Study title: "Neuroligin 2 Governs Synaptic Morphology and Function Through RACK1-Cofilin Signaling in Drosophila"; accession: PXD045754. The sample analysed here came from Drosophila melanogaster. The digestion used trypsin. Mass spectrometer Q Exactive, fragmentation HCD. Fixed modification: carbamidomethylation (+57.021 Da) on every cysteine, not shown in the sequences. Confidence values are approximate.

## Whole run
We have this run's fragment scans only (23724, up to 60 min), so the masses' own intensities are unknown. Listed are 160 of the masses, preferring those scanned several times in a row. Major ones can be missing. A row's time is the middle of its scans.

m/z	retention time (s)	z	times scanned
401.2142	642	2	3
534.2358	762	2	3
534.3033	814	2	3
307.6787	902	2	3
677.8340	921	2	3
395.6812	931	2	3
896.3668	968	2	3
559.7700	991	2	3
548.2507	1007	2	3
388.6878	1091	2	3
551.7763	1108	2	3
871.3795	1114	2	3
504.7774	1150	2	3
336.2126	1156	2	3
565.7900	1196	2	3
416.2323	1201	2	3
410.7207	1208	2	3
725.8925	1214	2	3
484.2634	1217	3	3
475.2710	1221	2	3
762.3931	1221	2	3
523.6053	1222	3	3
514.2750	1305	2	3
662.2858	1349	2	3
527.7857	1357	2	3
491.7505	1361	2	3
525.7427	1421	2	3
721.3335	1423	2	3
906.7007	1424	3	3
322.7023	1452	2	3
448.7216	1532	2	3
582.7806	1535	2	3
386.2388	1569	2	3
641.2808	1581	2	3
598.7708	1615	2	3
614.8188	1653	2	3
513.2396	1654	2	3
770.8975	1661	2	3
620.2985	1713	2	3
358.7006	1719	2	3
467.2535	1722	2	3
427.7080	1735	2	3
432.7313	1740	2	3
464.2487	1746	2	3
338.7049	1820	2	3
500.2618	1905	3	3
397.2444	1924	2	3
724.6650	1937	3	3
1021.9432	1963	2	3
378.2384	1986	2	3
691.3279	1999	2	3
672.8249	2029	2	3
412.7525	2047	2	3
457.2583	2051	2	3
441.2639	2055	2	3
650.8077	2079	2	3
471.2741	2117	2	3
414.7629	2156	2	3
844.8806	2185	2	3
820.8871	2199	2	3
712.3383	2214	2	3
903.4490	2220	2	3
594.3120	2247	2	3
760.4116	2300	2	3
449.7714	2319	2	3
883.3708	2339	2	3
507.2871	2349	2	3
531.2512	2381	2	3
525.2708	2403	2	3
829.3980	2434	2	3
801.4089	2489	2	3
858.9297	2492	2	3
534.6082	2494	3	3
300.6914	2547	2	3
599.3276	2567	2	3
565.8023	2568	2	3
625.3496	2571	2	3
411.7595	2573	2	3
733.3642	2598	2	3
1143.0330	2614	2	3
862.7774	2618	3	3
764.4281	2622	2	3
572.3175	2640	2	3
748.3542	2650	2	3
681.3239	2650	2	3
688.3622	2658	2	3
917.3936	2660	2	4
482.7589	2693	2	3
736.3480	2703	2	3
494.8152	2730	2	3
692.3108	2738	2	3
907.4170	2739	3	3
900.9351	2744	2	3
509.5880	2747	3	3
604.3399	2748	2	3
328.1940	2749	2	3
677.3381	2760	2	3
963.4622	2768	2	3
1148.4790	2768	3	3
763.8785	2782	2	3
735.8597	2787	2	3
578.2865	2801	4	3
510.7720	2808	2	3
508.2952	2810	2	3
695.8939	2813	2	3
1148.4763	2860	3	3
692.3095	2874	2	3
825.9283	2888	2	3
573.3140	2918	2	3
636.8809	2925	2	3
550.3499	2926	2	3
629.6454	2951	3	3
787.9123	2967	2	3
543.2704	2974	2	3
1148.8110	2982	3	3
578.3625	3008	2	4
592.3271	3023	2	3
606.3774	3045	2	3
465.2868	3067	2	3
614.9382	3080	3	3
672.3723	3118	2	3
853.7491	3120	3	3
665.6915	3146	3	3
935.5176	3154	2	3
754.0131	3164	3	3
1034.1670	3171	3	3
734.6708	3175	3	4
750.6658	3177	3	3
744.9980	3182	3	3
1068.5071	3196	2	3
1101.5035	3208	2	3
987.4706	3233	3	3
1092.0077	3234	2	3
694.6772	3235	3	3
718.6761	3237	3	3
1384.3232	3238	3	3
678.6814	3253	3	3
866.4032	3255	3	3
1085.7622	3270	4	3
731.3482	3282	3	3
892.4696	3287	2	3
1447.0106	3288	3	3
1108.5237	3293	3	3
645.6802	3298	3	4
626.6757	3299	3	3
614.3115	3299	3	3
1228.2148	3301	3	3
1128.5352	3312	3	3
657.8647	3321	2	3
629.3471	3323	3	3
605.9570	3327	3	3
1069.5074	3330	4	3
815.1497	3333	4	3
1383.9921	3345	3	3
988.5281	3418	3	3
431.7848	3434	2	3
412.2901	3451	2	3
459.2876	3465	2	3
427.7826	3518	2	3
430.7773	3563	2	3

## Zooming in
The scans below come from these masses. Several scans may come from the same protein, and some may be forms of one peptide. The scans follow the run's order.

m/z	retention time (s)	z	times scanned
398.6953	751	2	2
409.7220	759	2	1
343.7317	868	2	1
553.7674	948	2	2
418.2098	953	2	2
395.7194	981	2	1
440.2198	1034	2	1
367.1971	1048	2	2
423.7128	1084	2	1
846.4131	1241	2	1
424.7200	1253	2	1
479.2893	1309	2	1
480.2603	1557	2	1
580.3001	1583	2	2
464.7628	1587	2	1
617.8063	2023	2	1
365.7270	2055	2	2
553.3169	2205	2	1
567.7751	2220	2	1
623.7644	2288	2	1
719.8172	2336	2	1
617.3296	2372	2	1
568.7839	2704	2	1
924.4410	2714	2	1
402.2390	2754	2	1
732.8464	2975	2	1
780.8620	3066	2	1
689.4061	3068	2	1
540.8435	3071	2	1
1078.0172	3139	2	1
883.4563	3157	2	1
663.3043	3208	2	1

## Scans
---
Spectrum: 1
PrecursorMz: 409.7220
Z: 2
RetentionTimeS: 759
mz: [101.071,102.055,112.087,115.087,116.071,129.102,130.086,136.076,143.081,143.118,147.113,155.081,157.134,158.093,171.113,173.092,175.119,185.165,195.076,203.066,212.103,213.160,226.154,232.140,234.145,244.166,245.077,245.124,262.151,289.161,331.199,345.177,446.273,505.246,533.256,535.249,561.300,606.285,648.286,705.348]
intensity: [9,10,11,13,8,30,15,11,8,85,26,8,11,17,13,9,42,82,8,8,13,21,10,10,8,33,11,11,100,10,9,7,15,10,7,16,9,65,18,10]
Identified fragments: 175.119 (y1); 262.151 (y2); 535.249 (y5); 606.285 (y6); 705.348 (y7); 213.160 (b2); 158.093 (y1-17); 245.124 (y2-17); 185.165 (a2); 115.087 (AA-28 internal); 143.081 (AA internal); 143.118 (VA-28 internal); 171.113 (VA internal); 203.066 (SD internal); 112.087 (imm R-17)
Leading candidate: LVAASDSR
How sure: very strong, 99%
Not ruled out: none in contention

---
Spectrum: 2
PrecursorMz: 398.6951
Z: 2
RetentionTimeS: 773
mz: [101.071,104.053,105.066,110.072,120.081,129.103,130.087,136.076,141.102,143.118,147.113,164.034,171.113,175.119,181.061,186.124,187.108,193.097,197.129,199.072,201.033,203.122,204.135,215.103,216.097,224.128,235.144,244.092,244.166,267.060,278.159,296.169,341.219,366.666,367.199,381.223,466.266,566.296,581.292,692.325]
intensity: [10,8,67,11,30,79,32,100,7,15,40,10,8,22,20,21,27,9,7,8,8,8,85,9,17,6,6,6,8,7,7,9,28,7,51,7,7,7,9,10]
Identified fragments: 147.113 (y1); 204.135 (y2); 367.199 (y3); 466.266 (y4); 581.292 (y5); 216.097 (b2); 129.103 (y1-18); 130.087 (y1-17); 186.124 (y2-18); 187.108 (y2-17); 692.325 (y6-17); 199.072 (b2-17); 215.103 (DV internal); 244.092 (QD internal); 101.071 (imm Q); 136.076 (imm Y)
Leading candidate: SQDVYGK
How sure: very strong, 99%
Not ruled out: none in contention

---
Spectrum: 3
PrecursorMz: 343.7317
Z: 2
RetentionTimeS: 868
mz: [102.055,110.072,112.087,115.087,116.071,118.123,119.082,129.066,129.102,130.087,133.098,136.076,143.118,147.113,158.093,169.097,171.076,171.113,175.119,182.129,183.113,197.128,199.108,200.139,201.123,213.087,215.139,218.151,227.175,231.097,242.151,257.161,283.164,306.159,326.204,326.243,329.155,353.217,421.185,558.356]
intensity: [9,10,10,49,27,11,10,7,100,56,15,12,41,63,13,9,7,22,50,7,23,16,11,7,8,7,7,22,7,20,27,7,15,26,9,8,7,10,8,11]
Identified fragments: 147.113 (y1); 218.151 (y2); 558.356 (y6); 129.102 (y1-18); 130.087 (y1-17); 200.139 (y2-18); 201.123 (y2-17); 169.097 (b2-17); 353.217 (b4-17); 242.151 (GIA internal)
Leading candidate: KGIAVAK
How sure: strong, 95%
Not ruled out: none in contention

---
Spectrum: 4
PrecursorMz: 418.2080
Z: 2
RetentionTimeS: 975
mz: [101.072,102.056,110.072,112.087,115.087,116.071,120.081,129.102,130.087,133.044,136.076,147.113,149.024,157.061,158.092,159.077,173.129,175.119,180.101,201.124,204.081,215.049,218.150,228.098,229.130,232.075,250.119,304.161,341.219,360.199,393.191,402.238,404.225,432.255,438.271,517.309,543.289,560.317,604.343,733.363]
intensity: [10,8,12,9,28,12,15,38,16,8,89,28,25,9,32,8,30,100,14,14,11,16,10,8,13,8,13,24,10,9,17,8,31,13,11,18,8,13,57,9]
Identified fragments: 175.119 (y1); 404.225 (y4); 517.309 (y5); 604.343 (y6); 232.075 (b2); 158.092 (y1-17); 229.130 (y2-17); 204.081 (a2); 112.087 (imm R-17); 133.044 (imm C(cam))
Leading candidate: ACSLSAAR
How sure: very strong, 99%
Not ruled out: none in contention

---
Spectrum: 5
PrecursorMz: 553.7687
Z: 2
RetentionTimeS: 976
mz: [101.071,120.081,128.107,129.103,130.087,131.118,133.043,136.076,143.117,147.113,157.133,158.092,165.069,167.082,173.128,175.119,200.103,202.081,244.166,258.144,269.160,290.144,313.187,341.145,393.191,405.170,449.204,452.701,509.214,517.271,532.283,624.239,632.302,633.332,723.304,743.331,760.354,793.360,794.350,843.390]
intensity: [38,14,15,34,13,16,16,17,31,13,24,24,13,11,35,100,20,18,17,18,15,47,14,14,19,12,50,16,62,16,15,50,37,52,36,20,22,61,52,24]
Identified fragments: 175.119 (y1); 509.214 (y4); 624.239 (y5); 723.304 (y6); 794.350 (y7); 313.187 (b3); 158.092 (y1-17); 452.701 (y8-18^2+); 157.133 (a2); 101.071 (imm Q); 133.043 (imm C(cam))
Leading candidate: LAQAVDSSCR
How sure: very strong, 99%
Not ruled out: none in contention

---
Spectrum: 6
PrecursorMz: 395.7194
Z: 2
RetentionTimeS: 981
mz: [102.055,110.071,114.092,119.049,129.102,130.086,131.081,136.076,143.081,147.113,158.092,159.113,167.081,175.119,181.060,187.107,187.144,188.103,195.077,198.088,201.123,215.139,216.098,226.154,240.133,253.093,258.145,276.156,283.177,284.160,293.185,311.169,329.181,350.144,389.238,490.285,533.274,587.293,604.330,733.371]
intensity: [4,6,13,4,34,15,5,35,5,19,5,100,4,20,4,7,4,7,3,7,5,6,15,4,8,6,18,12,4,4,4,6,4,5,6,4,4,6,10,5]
Identified fragments: 147.113 (y1); 276.156 (y2); 389.238 (y3); 490.285 (y4); 604.330 (y5); 187.107 (b2); 129.102 (y1-18); 130.086 (y1-17); 258.145 (y2-18); 159.113 (a2); 187.144 (TL-28 internal); 188.103 (NT-28 internal); 198.088 (NT-18 internal); 215.139 (TL internal); 216.098 (NT internal); 311.169 (NTL-18 internal); 329.181 (NTL internal); 102.055 (imm E)
Leading candidate: SVNTLEK
How sure: very strong, 98%
Not ruled out: none in contention

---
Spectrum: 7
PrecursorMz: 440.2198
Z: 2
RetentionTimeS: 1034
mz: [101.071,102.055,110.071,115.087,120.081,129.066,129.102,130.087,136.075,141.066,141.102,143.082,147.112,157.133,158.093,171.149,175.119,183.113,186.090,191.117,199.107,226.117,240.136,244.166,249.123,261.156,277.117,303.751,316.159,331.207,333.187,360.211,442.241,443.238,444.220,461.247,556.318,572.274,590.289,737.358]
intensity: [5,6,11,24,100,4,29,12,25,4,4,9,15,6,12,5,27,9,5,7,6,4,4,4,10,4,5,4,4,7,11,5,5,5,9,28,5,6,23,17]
Identified fragments: 175.119 (y1); 333.187 (y3); 461.247 (y4); 590.289 (y5); 737.358 (y6); 143.082 (b2); 158.093 (y1-17); 316.159 (y3-17); 443.238 (y4-18); 444.220 (y4-17); 572.274 (y5-18); 115.087 (a2); 249.123 (FE-28 internal); 277.117 (FE internal); 101.071 (imm Q); 102.055 (imm E); 120.081 (imm F)
Leading candidate: AAFEQGTR
How sure: very strong, 99%
Not ruled out: none in contention

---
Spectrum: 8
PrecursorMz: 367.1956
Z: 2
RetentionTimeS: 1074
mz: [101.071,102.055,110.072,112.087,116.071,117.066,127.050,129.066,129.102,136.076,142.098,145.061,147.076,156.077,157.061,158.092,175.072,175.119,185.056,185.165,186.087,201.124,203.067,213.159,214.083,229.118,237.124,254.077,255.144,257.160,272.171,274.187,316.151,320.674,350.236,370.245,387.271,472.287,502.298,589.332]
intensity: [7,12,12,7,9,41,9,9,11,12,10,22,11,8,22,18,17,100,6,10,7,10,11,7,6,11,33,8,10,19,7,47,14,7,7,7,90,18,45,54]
Identified fragments: 175.119 (y1); 274.187 (y2); 387.271 (y3); 502.298 (y4); 589.332 (y5); 145.061 (b2); 158.092 (y1-17); 257.160 (y2-17); 370.245 (y3-17); 127.050 (b2-18); 214.083 (b3-18); 117.066 (a2); 147.076 (SS-28 internal); 157.061 (SS-18 internal); 175.072 (SS internal); 185.056 (SD-18 internal); 185.165 (LV-28 internal); 201.124 (DL-28 internal); 203.067 (SD internal); 213.159 (LV internal); 229.118 (DL internal); 316.151 (SDL internal); 112.087 (imm R-17)
Leading candidate: GSSDLVR
How sure: very strong, 99%
Not ruled out: none in contention

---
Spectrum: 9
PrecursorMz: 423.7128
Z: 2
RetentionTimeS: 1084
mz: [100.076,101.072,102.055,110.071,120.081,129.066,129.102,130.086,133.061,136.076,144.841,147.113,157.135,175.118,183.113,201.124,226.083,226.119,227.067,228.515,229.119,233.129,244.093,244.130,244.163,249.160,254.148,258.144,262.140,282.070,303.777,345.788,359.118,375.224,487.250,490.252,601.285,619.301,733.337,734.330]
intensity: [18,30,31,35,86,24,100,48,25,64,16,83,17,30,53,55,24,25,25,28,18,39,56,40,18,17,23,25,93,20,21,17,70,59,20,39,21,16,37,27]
Identified fragments: 147.113 (y1); 262.140 (y2); 375.224 (y3); 490.252 (y4); 733.337 (y6); 229.119 (b2); 129.102 (y1-18); 130.086 (y1-17); 244.130 (y2-18); 601.285 (y5-17); 201.124 (a2); 359.118 (DQD internal); 101.072 (imm Q)
Leading candidate: LDQDLDK
How sure: very strong, 98%
Not ruled out: none in contention

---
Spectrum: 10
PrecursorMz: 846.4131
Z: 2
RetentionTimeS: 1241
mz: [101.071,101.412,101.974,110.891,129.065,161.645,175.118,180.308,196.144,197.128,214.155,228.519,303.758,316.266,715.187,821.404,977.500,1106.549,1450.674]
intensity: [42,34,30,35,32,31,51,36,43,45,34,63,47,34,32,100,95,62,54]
Identified fragments: 175.118 (y1); 821.404 (y7); 977.500 (y9); 1106.549 (y10); 1450.674 (y13); 101.071 (a1); 214.155 (a2)
Leading candidate: QLSEQEGVSQQTTTR
How sure: strong, 90%
Not ruled out: none in contention

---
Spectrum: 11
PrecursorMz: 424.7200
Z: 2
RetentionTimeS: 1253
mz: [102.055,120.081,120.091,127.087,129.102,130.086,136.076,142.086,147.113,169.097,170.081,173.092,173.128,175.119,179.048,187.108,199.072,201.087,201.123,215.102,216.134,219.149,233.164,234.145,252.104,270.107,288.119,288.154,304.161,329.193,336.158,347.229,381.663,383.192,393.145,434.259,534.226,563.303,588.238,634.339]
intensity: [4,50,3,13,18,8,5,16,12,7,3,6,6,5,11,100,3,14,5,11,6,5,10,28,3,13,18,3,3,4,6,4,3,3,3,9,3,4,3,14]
Identified fragments: 147.113 (y1); 234.145 (y2); 347.229 (y3); 434.259 (y4); 563.303 (y5); 634.339 (y6); 215.102 (b2); 129.102 (y1-18); 130.086 (y1-17); 216.134 (y2-18); 187.108 (a2); 173.092 (AE-28 internal); 173.128 (SI-28 internal); 201.087 (AE internal); 201.123 (SI internal); 270.107 (AES-18 internal); 288.119 (AES internal); 288.154 (SIS internal); 102.055 (imm E)
Leading candidate: DVAESISK
How sure: very strong, 99%
Not ruled out: none in contention

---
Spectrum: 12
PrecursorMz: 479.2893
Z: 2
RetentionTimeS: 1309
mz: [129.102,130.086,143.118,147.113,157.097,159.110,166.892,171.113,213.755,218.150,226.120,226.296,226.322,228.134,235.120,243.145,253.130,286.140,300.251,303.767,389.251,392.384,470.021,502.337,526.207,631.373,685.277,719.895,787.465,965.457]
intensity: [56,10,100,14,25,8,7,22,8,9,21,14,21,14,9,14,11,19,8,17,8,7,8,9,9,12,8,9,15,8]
Identified fragments: 147.113 (y1); 389.251 (y3); 502.337 (y4); 631.373 (y5); 787.465 (y7); 171.113 (b2); 228.134 (b3); 129.102 (y1-18); 130.086 (y1-17); 143.118 (a2); 157.097 (VG internal); 243.145 (NK internal); 286.140 (GVE internal)
Leading candidate: AVGVELNKK
How sure: very strong, 99%
Not ruled out: none in contention

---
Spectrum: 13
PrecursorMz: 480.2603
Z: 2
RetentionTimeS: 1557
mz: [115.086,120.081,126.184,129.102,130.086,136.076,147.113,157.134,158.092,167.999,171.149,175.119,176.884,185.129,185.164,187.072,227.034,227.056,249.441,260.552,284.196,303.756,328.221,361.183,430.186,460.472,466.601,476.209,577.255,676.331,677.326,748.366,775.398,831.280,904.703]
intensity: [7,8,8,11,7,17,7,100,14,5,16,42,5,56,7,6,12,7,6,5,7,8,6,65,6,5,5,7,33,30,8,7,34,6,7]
Identified fragments: 175.119 (y1); 361.183 (y3); 476.209 (y4); 577.255 (y5); 676.331 (y6); 775.398 (y7); 185.129 (b2); 284.196 (b3); 158.092 (y1-17); 157.134 (a2); 187.072 (GE internal)
Leading candidate: AIVVTDGER
How sure: very strong, 99%
Not ruled out: none in contention

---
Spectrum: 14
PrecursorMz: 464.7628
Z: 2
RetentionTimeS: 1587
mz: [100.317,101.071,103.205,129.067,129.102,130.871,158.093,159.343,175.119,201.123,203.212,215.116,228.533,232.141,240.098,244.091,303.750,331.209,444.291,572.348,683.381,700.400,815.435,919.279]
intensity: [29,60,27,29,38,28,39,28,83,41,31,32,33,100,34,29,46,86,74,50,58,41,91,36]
Identified fragments: 175.119 (y1); 232.141 (y2); 331.209 (y3); 444.291 (y4); 572.348 (y5); 700.400 (y6); 815.435 (y7); 158.093 (y1-17); 215.116 (y2-17); 683.381 (y6-17); 201.123 (a2); 244.091 (DQ internal); 101.071 (imm Q)
Leading candidate: IDQQLVGR
How sure: very strong, 99%
Not ruled out: none in contention

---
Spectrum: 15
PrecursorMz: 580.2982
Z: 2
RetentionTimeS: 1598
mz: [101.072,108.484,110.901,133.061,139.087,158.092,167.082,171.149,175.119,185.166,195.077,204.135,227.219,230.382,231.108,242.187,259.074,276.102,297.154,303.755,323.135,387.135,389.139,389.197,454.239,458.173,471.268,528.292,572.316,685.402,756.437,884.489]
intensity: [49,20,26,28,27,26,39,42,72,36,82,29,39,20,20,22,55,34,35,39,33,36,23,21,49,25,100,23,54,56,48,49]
Identified fragments: 175.119 (y1); 471.268 (y4); 572.316 (y5); 685.402 (y6); 756.437 (y7); 884.489 (y8); 276.102 (b2); 158.092 (y1-17); 454.239 (y4-17); 259.074 (b2-17); 387.135 (b3-17); 458.173 (b4-17); 101.072 (a1); 297.154 (PAQ internal)
Leading candidate: QM[Oxidation]QALTPAQR
How sure: very strong, 99%
Not ruled out: none in contention

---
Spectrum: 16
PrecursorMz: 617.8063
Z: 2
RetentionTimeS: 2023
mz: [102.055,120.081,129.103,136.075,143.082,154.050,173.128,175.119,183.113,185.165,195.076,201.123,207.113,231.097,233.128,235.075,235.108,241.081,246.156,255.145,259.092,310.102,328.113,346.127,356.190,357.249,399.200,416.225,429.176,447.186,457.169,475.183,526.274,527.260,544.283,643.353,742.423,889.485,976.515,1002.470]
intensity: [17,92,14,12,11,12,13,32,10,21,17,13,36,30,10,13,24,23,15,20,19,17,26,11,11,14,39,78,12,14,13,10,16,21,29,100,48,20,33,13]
Identified fragments: 175.119 (y1); 416.225 (y4); 544.283 (y5); 643.353 (y6); 742.423 (y7); 889.485 (y8); 976.515 (y9); 259.092 (b2); 346.127 (b3); 399.200 (y4-17); 526.274 (y5-18); 527.260 (y5-17); 241.081 (b2-18); 328.113 (b3-18); 475.183 (b4-18); 102.055 (a1); 231.097 (a2); 207.113 (SF-28 internal); 235.108 (SF internal); 120.081 (imm F)
Leading candidate: EESFVVQPGSR
How sure: very strong, 99%
Not ruled out: none in contention

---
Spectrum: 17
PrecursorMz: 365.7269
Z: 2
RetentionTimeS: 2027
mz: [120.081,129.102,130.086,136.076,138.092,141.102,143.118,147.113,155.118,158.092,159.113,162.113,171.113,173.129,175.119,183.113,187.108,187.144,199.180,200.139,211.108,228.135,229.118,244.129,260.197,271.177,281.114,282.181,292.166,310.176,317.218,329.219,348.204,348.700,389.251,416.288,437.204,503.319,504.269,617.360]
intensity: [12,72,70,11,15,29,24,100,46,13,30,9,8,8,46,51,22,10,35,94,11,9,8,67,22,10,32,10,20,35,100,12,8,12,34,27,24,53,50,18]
Identified fragments: 147.113 (y1); 260.197 (y2); 317.218 (y3); 416.288 (y4); 503.319 (y5); 228.135 (b2); 129.102 (y1-18); 130.086 (y1-17); 211.108 (b2-17); 200.139 (a2); 244.129 (SVG internal)
Leading candidate: NLSVGLK
How sure: strong, 95%
Not ruled out: none in contention

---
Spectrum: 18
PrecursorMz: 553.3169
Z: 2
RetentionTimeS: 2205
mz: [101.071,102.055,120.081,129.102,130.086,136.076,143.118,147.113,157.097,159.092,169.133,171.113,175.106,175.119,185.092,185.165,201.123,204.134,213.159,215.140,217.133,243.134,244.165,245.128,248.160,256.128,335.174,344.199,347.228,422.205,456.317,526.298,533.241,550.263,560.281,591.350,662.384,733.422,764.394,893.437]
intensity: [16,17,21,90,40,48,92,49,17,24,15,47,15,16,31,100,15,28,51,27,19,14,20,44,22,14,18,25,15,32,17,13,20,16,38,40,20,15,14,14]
Identified fragments: 147.113 (y1); 248.160 (y2); 347.228 (y3); 591.350 (y5); 662.384 (y6); 733.422 (y7); 171.113 (b2); 129.102 (y1-18); 130.086 (y1-17); 143.118 (a2); 244.165 (a3); 344.199 (PFV internal); 120.081 (imm F)
Leading candidate: AVTTAAPFVTK
How sure: very strong, 99%
Not ruled out: none in contention
Probable second peptide in the scan: VLETIQSMGK (2+), giving 204.134 (y2); 213.159 (b2); 335.174 (y3); 422.205 (y4); 550.263 (y5); 764.394 (y7); 893.437 (y8)

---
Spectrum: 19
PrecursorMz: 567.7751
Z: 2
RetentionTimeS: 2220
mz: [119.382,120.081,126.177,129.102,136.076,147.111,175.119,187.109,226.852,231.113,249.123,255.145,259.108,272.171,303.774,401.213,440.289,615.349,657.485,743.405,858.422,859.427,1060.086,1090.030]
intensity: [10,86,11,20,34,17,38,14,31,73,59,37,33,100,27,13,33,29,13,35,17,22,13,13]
Identified fragments: 175.119 (y1); 272.171 (y2); 401.213 (y3); 615.349 (y5); 743.405 (y7); 858.422 (y8); 255.145 (y2-17); 259.108 (b2-18); 249.123 (a2); 120.081 (imm F)
Leading candidate: EFDGATLEPR
How sure: very strong, 99%
Not ruled out: none in contention

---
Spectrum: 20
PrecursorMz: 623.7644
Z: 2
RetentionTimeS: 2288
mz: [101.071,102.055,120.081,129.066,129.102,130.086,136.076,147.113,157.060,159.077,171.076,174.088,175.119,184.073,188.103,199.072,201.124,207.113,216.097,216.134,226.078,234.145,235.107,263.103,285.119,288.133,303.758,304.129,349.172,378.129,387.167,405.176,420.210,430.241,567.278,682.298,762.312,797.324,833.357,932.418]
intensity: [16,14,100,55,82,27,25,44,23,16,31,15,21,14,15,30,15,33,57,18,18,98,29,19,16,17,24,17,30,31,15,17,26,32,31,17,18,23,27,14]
Identified fragments: 147.113 (y1); 234.145 (y2); 349.172 (y3); 420.210 (y4); 567.278 (y5); 682.298 (y6); 797.324 (y7); 216.097 (b2); 129.102 (y1-18); 130.086 (y1-17); 216.134 (y2-18); 199.072 (b2-17); 285.119 (b3-18); 188.103 (a2); 207.113 (SF-28 internal); 235.107 (SF internal); 263.103 (FD internal); 378.129 (FDD internal); 120.081 (imm F)
Leading candidate: TNSFDDFADSK
How sure: very strong, 99%
Not ruled out: none in contention

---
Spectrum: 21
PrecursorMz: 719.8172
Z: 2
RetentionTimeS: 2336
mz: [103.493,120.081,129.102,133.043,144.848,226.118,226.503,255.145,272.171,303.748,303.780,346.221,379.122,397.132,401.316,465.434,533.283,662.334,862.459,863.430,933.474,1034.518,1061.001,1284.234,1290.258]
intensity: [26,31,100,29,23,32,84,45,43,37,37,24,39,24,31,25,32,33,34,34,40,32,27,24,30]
Identified fragments: 272.171 (y2); 533.283 (y4); 662.334 (y5); 862.459 (y7); 933.474 (y8); 1034.518 (y9); 255.145 (y2-17); 120.081 (imm F); 133.043 (imm C(cam))
Leading candidate: EDCTASLEFNPR
How sure: very strong, 99%
Not ruled out: none in contention

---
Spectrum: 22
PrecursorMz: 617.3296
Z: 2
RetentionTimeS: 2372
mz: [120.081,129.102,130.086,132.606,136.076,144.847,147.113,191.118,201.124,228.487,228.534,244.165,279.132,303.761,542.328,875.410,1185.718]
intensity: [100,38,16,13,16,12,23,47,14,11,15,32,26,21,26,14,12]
Identified fragments: nothing assigned
Leading candidate: unassigned

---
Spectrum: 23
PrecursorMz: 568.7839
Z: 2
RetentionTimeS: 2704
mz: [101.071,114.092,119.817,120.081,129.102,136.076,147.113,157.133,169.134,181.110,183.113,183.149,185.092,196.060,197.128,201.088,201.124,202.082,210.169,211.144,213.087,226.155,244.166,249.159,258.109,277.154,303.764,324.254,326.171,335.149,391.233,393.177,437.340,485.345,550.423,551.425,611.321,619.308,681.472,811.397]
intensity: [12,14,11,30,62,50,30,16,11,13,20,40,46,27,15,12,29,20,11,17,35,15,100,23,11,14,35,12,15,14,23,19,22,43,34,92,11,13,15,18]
Identified fragments: 147.113 (y1); 244.166 (y2); 391.233 (y3); 611.321 (y5); 811.397 (y7); 213.087 (b2); 326.171 (b3); 129.102 (y1-18); 226.155 (y2-18); 185.092 (a2); 258.109 (AEG internal); 120.081 (imm F); 136.076 (imm Y)
Leading candidate: DPIAEGYFPK
How sure: very strong, 99%
Not ruled out: none in contention

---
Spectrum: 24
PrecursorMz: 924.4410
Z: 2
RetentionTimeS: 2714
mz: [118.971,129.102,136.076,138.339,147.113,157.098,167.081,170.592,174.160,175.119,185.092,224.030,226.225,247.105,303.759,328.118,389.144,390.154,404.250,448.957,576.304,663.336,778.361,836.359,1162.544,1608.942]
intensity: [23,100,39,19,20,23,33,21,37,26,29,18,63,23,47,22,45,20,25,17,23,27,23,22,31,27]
Identified fragments: 147.113 (y1); 404.250 (y3); 576.304 (y5); 663.336 (y6); 778.361 (y7); 1162.544 (y11); 389.144 (b3); 129.102 (y1-18); 247.105 (a2); 136.076 (imm Y)
Leading candidate: [Gln->pyro-Glu]-QYNPSLAEAIDSGDKEK
How sure: strong, 90%
Not ruled out: none in contention

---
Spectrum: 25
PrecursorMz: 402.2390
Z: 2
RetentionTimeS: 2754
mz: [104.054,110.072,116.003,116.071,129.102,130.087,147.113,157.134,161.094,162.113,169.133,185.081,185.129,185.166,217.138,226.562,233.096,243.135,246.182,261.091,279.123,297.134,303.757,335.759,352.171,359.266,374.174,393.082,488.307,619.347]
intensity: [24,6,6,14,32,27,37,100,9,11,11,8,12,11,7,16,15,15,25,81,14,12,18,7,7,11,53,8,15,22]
Identified fragments: 147.113 (y1); 246.182 (y2); 359.266 (y3); 488.307 (y4); 619.347 (y5); 185.129 (b2); 129.102 (y1-18); 130.087 (y1-17); 157.134 (a2); 233.096 (ME-28 internal); 243.135 (EL internal); 261.091 (ME internal); 374.174 (LME internal); 104.054 (imm M)
Leading candidate: ALMELVK
How sure: very strong, 99%
Not ruled out: none in contention

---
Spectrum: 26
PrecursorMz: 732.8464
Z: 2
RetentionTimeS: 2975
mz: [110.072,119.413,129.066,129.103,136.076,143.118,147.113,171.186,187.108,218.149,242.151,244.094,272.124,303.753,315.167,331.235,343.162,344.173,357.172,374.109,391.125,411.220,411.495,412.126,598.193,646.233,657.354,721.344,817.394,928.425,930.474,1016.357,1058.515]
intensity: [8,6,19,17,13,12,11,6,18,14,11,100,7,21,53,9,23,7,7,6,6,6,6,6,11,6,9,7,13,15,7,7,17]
Identified fragments: 147.113 (y1); 218.149 (y2); 331.235 (y3); 129.066 (b2); 244.094 (b3); 343.162 (b4); 129.103 (y1-18); 657.354 (y7-64); 817.394 (y8-64); 315.167 (a4); 272.124 (GDV internal)
Leading candidate: AGDVIQCGM[Oxidation]ADLAK
How sure: very strong, 99%
Not ruled out: none in contention

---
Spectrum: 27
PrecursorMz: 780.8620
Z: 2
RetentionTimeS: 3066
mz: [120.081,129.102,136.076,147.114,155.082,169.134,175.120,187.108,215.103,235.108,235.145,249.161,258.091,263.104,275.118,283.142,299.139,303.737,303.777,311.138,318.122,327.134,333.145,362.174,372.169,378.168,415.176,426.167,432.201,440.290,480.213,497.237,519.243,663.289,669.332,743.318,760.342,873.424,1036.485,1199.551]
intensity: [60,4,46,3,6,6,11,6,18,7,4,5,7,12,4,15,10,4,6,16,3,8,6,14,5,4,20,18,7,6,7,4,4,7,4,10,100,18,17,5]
Identified fragments: 175.120 (y1); 432.201 (y3); 519.243 (y4); 663.289 (y6); 760.342 (y7); 873.424 (y8); 1036.485 (y9); 1199.551 (y10); 215.103 (b2); 362.174 (b3); 318.122 (y2-17); 415.176 (y3-17); 743.318 (y7-17); 187.108 (a2); 155.082 (PG internal); 235.108 (DF-28 internal); 258.091 (PC internal); 263.104 (DF internal); 299.139 (YY-28 internal); 311.138 (FY internal); 327.134 (YY internal); 426.167 (DFY internal); 120.081 (imm F); 136.076 (imm Y)
Leading candidate: VDFYYLPGSSPCR
How sure: very strong, 99%
Not ruled out: none in contention

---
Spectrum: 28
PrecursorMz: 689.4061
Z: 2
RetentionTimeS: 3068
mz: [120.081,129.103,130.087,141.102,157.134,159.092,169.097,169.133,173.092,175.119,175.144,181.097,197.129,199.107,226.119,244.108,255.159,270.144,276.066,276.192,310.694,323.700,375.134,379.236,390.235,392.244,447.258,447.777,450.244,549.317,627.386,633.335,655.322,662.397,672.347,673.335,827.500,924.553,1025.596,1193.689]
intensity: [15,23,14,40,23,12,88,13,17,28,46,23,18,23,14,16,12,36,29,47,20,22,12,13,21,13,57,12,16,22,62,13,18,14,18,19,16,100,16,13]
Identified fragments: 175.119 (y1); 627.386 (y5); 827.500 (y7); 924.553 (y8); 1025.596 (y9); 1193.689 (y11); 157.134 (a2); 270.144 (PAT internal)
Leading candidate: AIPATPTVPILER
How sure: very strong, 99%
Not ruled out: none in contention

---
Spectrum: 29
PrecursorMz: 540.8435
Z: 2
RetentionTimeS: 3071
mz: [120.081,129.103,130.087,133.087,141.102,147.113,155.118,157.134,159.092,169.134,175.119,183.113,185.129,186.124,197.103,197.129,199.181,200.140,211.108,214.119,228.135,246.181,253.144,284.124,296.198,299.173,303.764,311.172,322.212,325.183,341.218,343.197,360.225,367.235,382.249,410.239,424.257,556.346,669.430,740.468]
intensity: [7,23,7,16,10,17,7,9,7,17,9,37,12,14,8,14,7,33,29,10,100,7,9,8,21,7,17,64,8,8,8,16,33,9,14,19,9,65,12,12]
Identified fragments: 147.113 (y1); 246.181 (y2); 360.225 (y3); 556.346 (y5); 669.430 (y6); 740.468 (y7); 228.135 (b2); 341.218 (b3); 129.103 (y1-18); 130.087 (y1-17); 343.197 (y3-17); 211.108 (b2-17); 200.140 (a2); 157.134 (IA-28 internal); 169.134 (PV-28 internal); 185.129 (IA internal); 186.124 (VN-28 internal); 197.129 (PV internal); 214.119 (VN internal); 299.173 (NIA internal); 311.172 (PVN internal); 410.239 (PVNV internal); 424.257 (LPVN internal)
Leading candidate: LNIALPVNVK
How sure: very strong, 99%
Not ruled out: none in contention

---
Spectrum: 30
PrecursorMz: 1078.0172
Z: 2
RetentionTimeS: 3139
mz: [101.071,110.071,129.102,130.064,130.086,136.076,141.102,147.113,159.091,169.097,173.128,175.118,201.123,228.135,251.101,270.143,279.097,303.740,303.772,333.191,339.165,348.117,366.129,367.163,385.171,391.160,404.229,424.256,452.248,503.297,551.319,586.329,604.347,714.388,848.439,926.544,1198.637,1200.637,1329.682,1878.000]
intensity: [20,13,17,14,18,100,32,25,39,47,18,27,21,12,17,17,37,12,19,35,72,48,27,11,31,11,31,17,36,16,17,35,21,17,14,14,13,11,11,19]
Identified fragments: nothing assigned
Leading candidate: not identified

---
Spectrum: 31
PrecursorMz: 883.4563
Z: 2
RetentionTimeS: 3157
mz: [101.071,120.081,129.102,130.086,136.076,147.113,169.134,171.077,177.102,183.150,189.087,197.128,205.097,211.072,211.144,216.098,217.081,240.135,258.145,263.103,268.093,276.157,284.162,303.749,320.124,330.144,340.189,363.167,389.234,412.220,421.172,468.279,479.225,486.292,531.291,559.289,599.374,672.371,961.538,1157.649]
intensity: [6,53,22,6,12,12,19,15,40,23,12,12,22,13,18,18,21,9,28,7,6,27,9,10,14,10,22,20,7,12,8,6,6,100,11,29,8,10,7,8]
Identified fragments: 147.113 (y1); 276.157 (y2); 389.234 (y3); 486.292 (y4); 599.374 (y5); 961.538 (y8); 1157.649 (y10); 205.097 (b2); 320.124 (b3); 421.172 (b4); 129.102 (y1-18); 130.086 (y1-17); 258.145 (y2-18); 468.279 (y4-18); 177.102 (a2); 169.134 (PV-28 internal); 171.077 (TS-18 internal); 183.150 (IP-28 internal); 189.087 (TS internal); 197.128 (PV internal); 211.144 (IP internal); 216.098 (SQ internal); 217.081 (DT internal); 263.103 (FD internal); 284.162 (PVS internal); 340.189 (PIE internal); 363.167 (SQF internal); 412.220 (PVSQ internal); 559.289 (PVSQF internal); 672.371 (PVSQFI internal); 101.071 (imm Q); 120.081 (imm F)
Leading candidate: GFDTSTPVSQFIPIEK
How sure: very strong, 99%
Not ruled out: none in contention

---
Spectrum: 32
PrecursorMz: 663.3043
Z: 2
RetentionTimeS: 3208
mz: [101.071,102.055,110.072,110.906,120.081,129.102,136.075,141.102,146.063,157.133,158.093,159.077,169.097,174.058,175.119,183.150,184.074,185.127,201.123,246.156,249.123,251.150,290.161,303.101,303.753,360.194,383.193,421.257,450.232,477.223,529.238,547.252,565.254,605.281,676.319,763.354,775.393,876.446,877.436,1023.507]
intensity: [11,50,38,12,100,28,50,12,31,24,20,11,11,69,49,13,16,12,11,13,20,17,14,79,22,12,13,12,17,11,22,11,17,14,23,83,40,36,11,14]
Identified fragments: 175.119 (y1); 246.156 (y2); 477.223 (y4); 605.281 (y5); 676.319 (y6); 763.354 (y7); 876.446 (y8); 1023.507 (y9); 174.058 (b1); 303.101 (b2); 158.093 (y1-17); 146.063 (a1); 159.077 (SA internal); 201.123 (LS internal); 101.071 (imm Q); 102.055 (imm E); 120.081 (imm F)
Leading candidate: [Acetyl]-MEFLSAQCAAR
How sure: very strong, 99%
Not ruled out: none in contention

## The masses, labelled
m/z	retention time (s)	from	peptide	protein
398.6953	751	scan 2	SQDVYGK	Lsd-2
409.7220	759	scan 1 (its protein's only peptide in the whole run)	LVAASDSR	how (rests on one peptide)
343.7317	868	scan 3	KGIAVAK	TppII
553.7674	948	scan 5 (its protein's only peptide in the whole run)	LAQAVDSSCR	LD03464p (Q52KA6) (rests on one peptide)
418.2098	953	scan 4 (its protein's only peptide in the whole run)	ACSLSAAR	Ugt36E1 (rests on one peptide)
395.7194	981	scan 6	SVNTLEK	Prm
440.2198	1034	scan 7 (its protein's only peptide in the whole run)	AAFEQGTR	Cyp4g15 (rests on one peptide)
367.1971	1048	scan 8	GSSDLVR	P5CS
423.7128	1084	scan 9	LDQDLDK	Men
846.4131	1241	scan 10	QLSEQEGVSQQTTTR	Prm
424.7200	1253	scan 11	DVAESISK	Ost48
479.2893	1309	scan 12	AVGVELNKK	GstD1
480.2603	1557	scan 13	AIVVTDGER	Men
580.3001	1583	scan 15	QM[Oxidation]QALTPAQR	P5CS
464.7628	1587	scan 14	IDQQLVGR	PPO2
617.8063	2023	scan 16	EESFVVQPGSR	PPO2
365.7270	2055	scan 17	NLSVGLK	P5CS
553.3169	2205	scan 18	AVTTAAPFVTK	Lsd-2
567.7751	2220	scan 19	EFDGATLEPR	P5CS
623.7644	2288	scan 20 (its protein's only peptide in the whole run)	TNSFDDFADSK	l(2)tid (rests on one peptide)
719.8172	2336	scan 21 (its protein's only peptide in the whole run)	EDCTASLEFNPR	Tom70 (rests on one peptide)
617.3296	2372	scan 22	not assigned	-
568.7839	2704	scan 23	DPIAEGYFPK	PPO2
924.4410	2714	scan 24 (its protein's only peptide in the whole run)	[Gln->pyro-Glu]-QYNPSLAEAIDSGDKEK	rngo (rests on one peptide)
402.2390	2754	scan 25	ALMELVK	P5CS
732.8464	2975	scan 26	AGDVIQCGM[Oxidation]ADLAK	oxaloacetate tautomerase (Q1EC44)
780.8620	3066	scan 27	VDFYYLPGSSPCR	GstD1
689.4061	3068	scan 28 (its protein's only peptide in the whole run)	AIPATPTVPILER	RIC-3 (rests on one peptide)
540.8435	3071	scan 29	LNIALPVNVK	Cndp2
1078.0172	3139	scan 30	not assigned	-
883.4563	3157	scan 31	GFDTSTPVSQFIPIEK	oxaloacetate tautomerase (Q1EC44)
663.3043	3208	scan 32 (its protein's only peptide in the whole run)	[Acetyl]-MEFLSAQCAAR	GH11762p (Q9VY05) (rests on one peptide)

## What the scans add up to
- Scans 2 and 18: 2 peptides of Lipid storage droplets surface-binding protein 2 (Lsd-2, Q9VXY7). These scans cover residues 56-62 and 84-94 of its 352 residues.
- Scans 6 and 10: 2 peptides of Paramyosin, long form (Prm, P35415). These scans cover residues 374-380 and 811-825 of its 879 residues.
- Scans 8, 15, 17, 19 and 25: 5 peptides of Delta-1-pyrroline-5-carboxylate synthase (P5CS, Q9VNW6). These scans cover residues 134-143, 361-370, 421-427, 501-507 and 545-551 of its 776 residues.
- Scans 9 and 13: 2 peptides of Malic enzyme (Men, Q9NIW2). These scans cover residues 268-274 and 350-358 of its 763 residues.
- Scans 12 and 27: 2 peptides of Glutathione S-transferase D1 (GstD1, P20432). These scans cover residues 2-14 and 22-30 of its 209 residues.
- Scans 14, 16 and 23: 3 peptides of Phenoloxidase 2 (PPO2, Q9V521). These scans cover residues 165-175, 265-274 and 615-622 of its 684 residues.
- Scans 26 and 31: 2 peptides of oxaloacetate tautomerase (Q1EC44). These scans cover residues 138-153 and 215-228 of its 236 residues.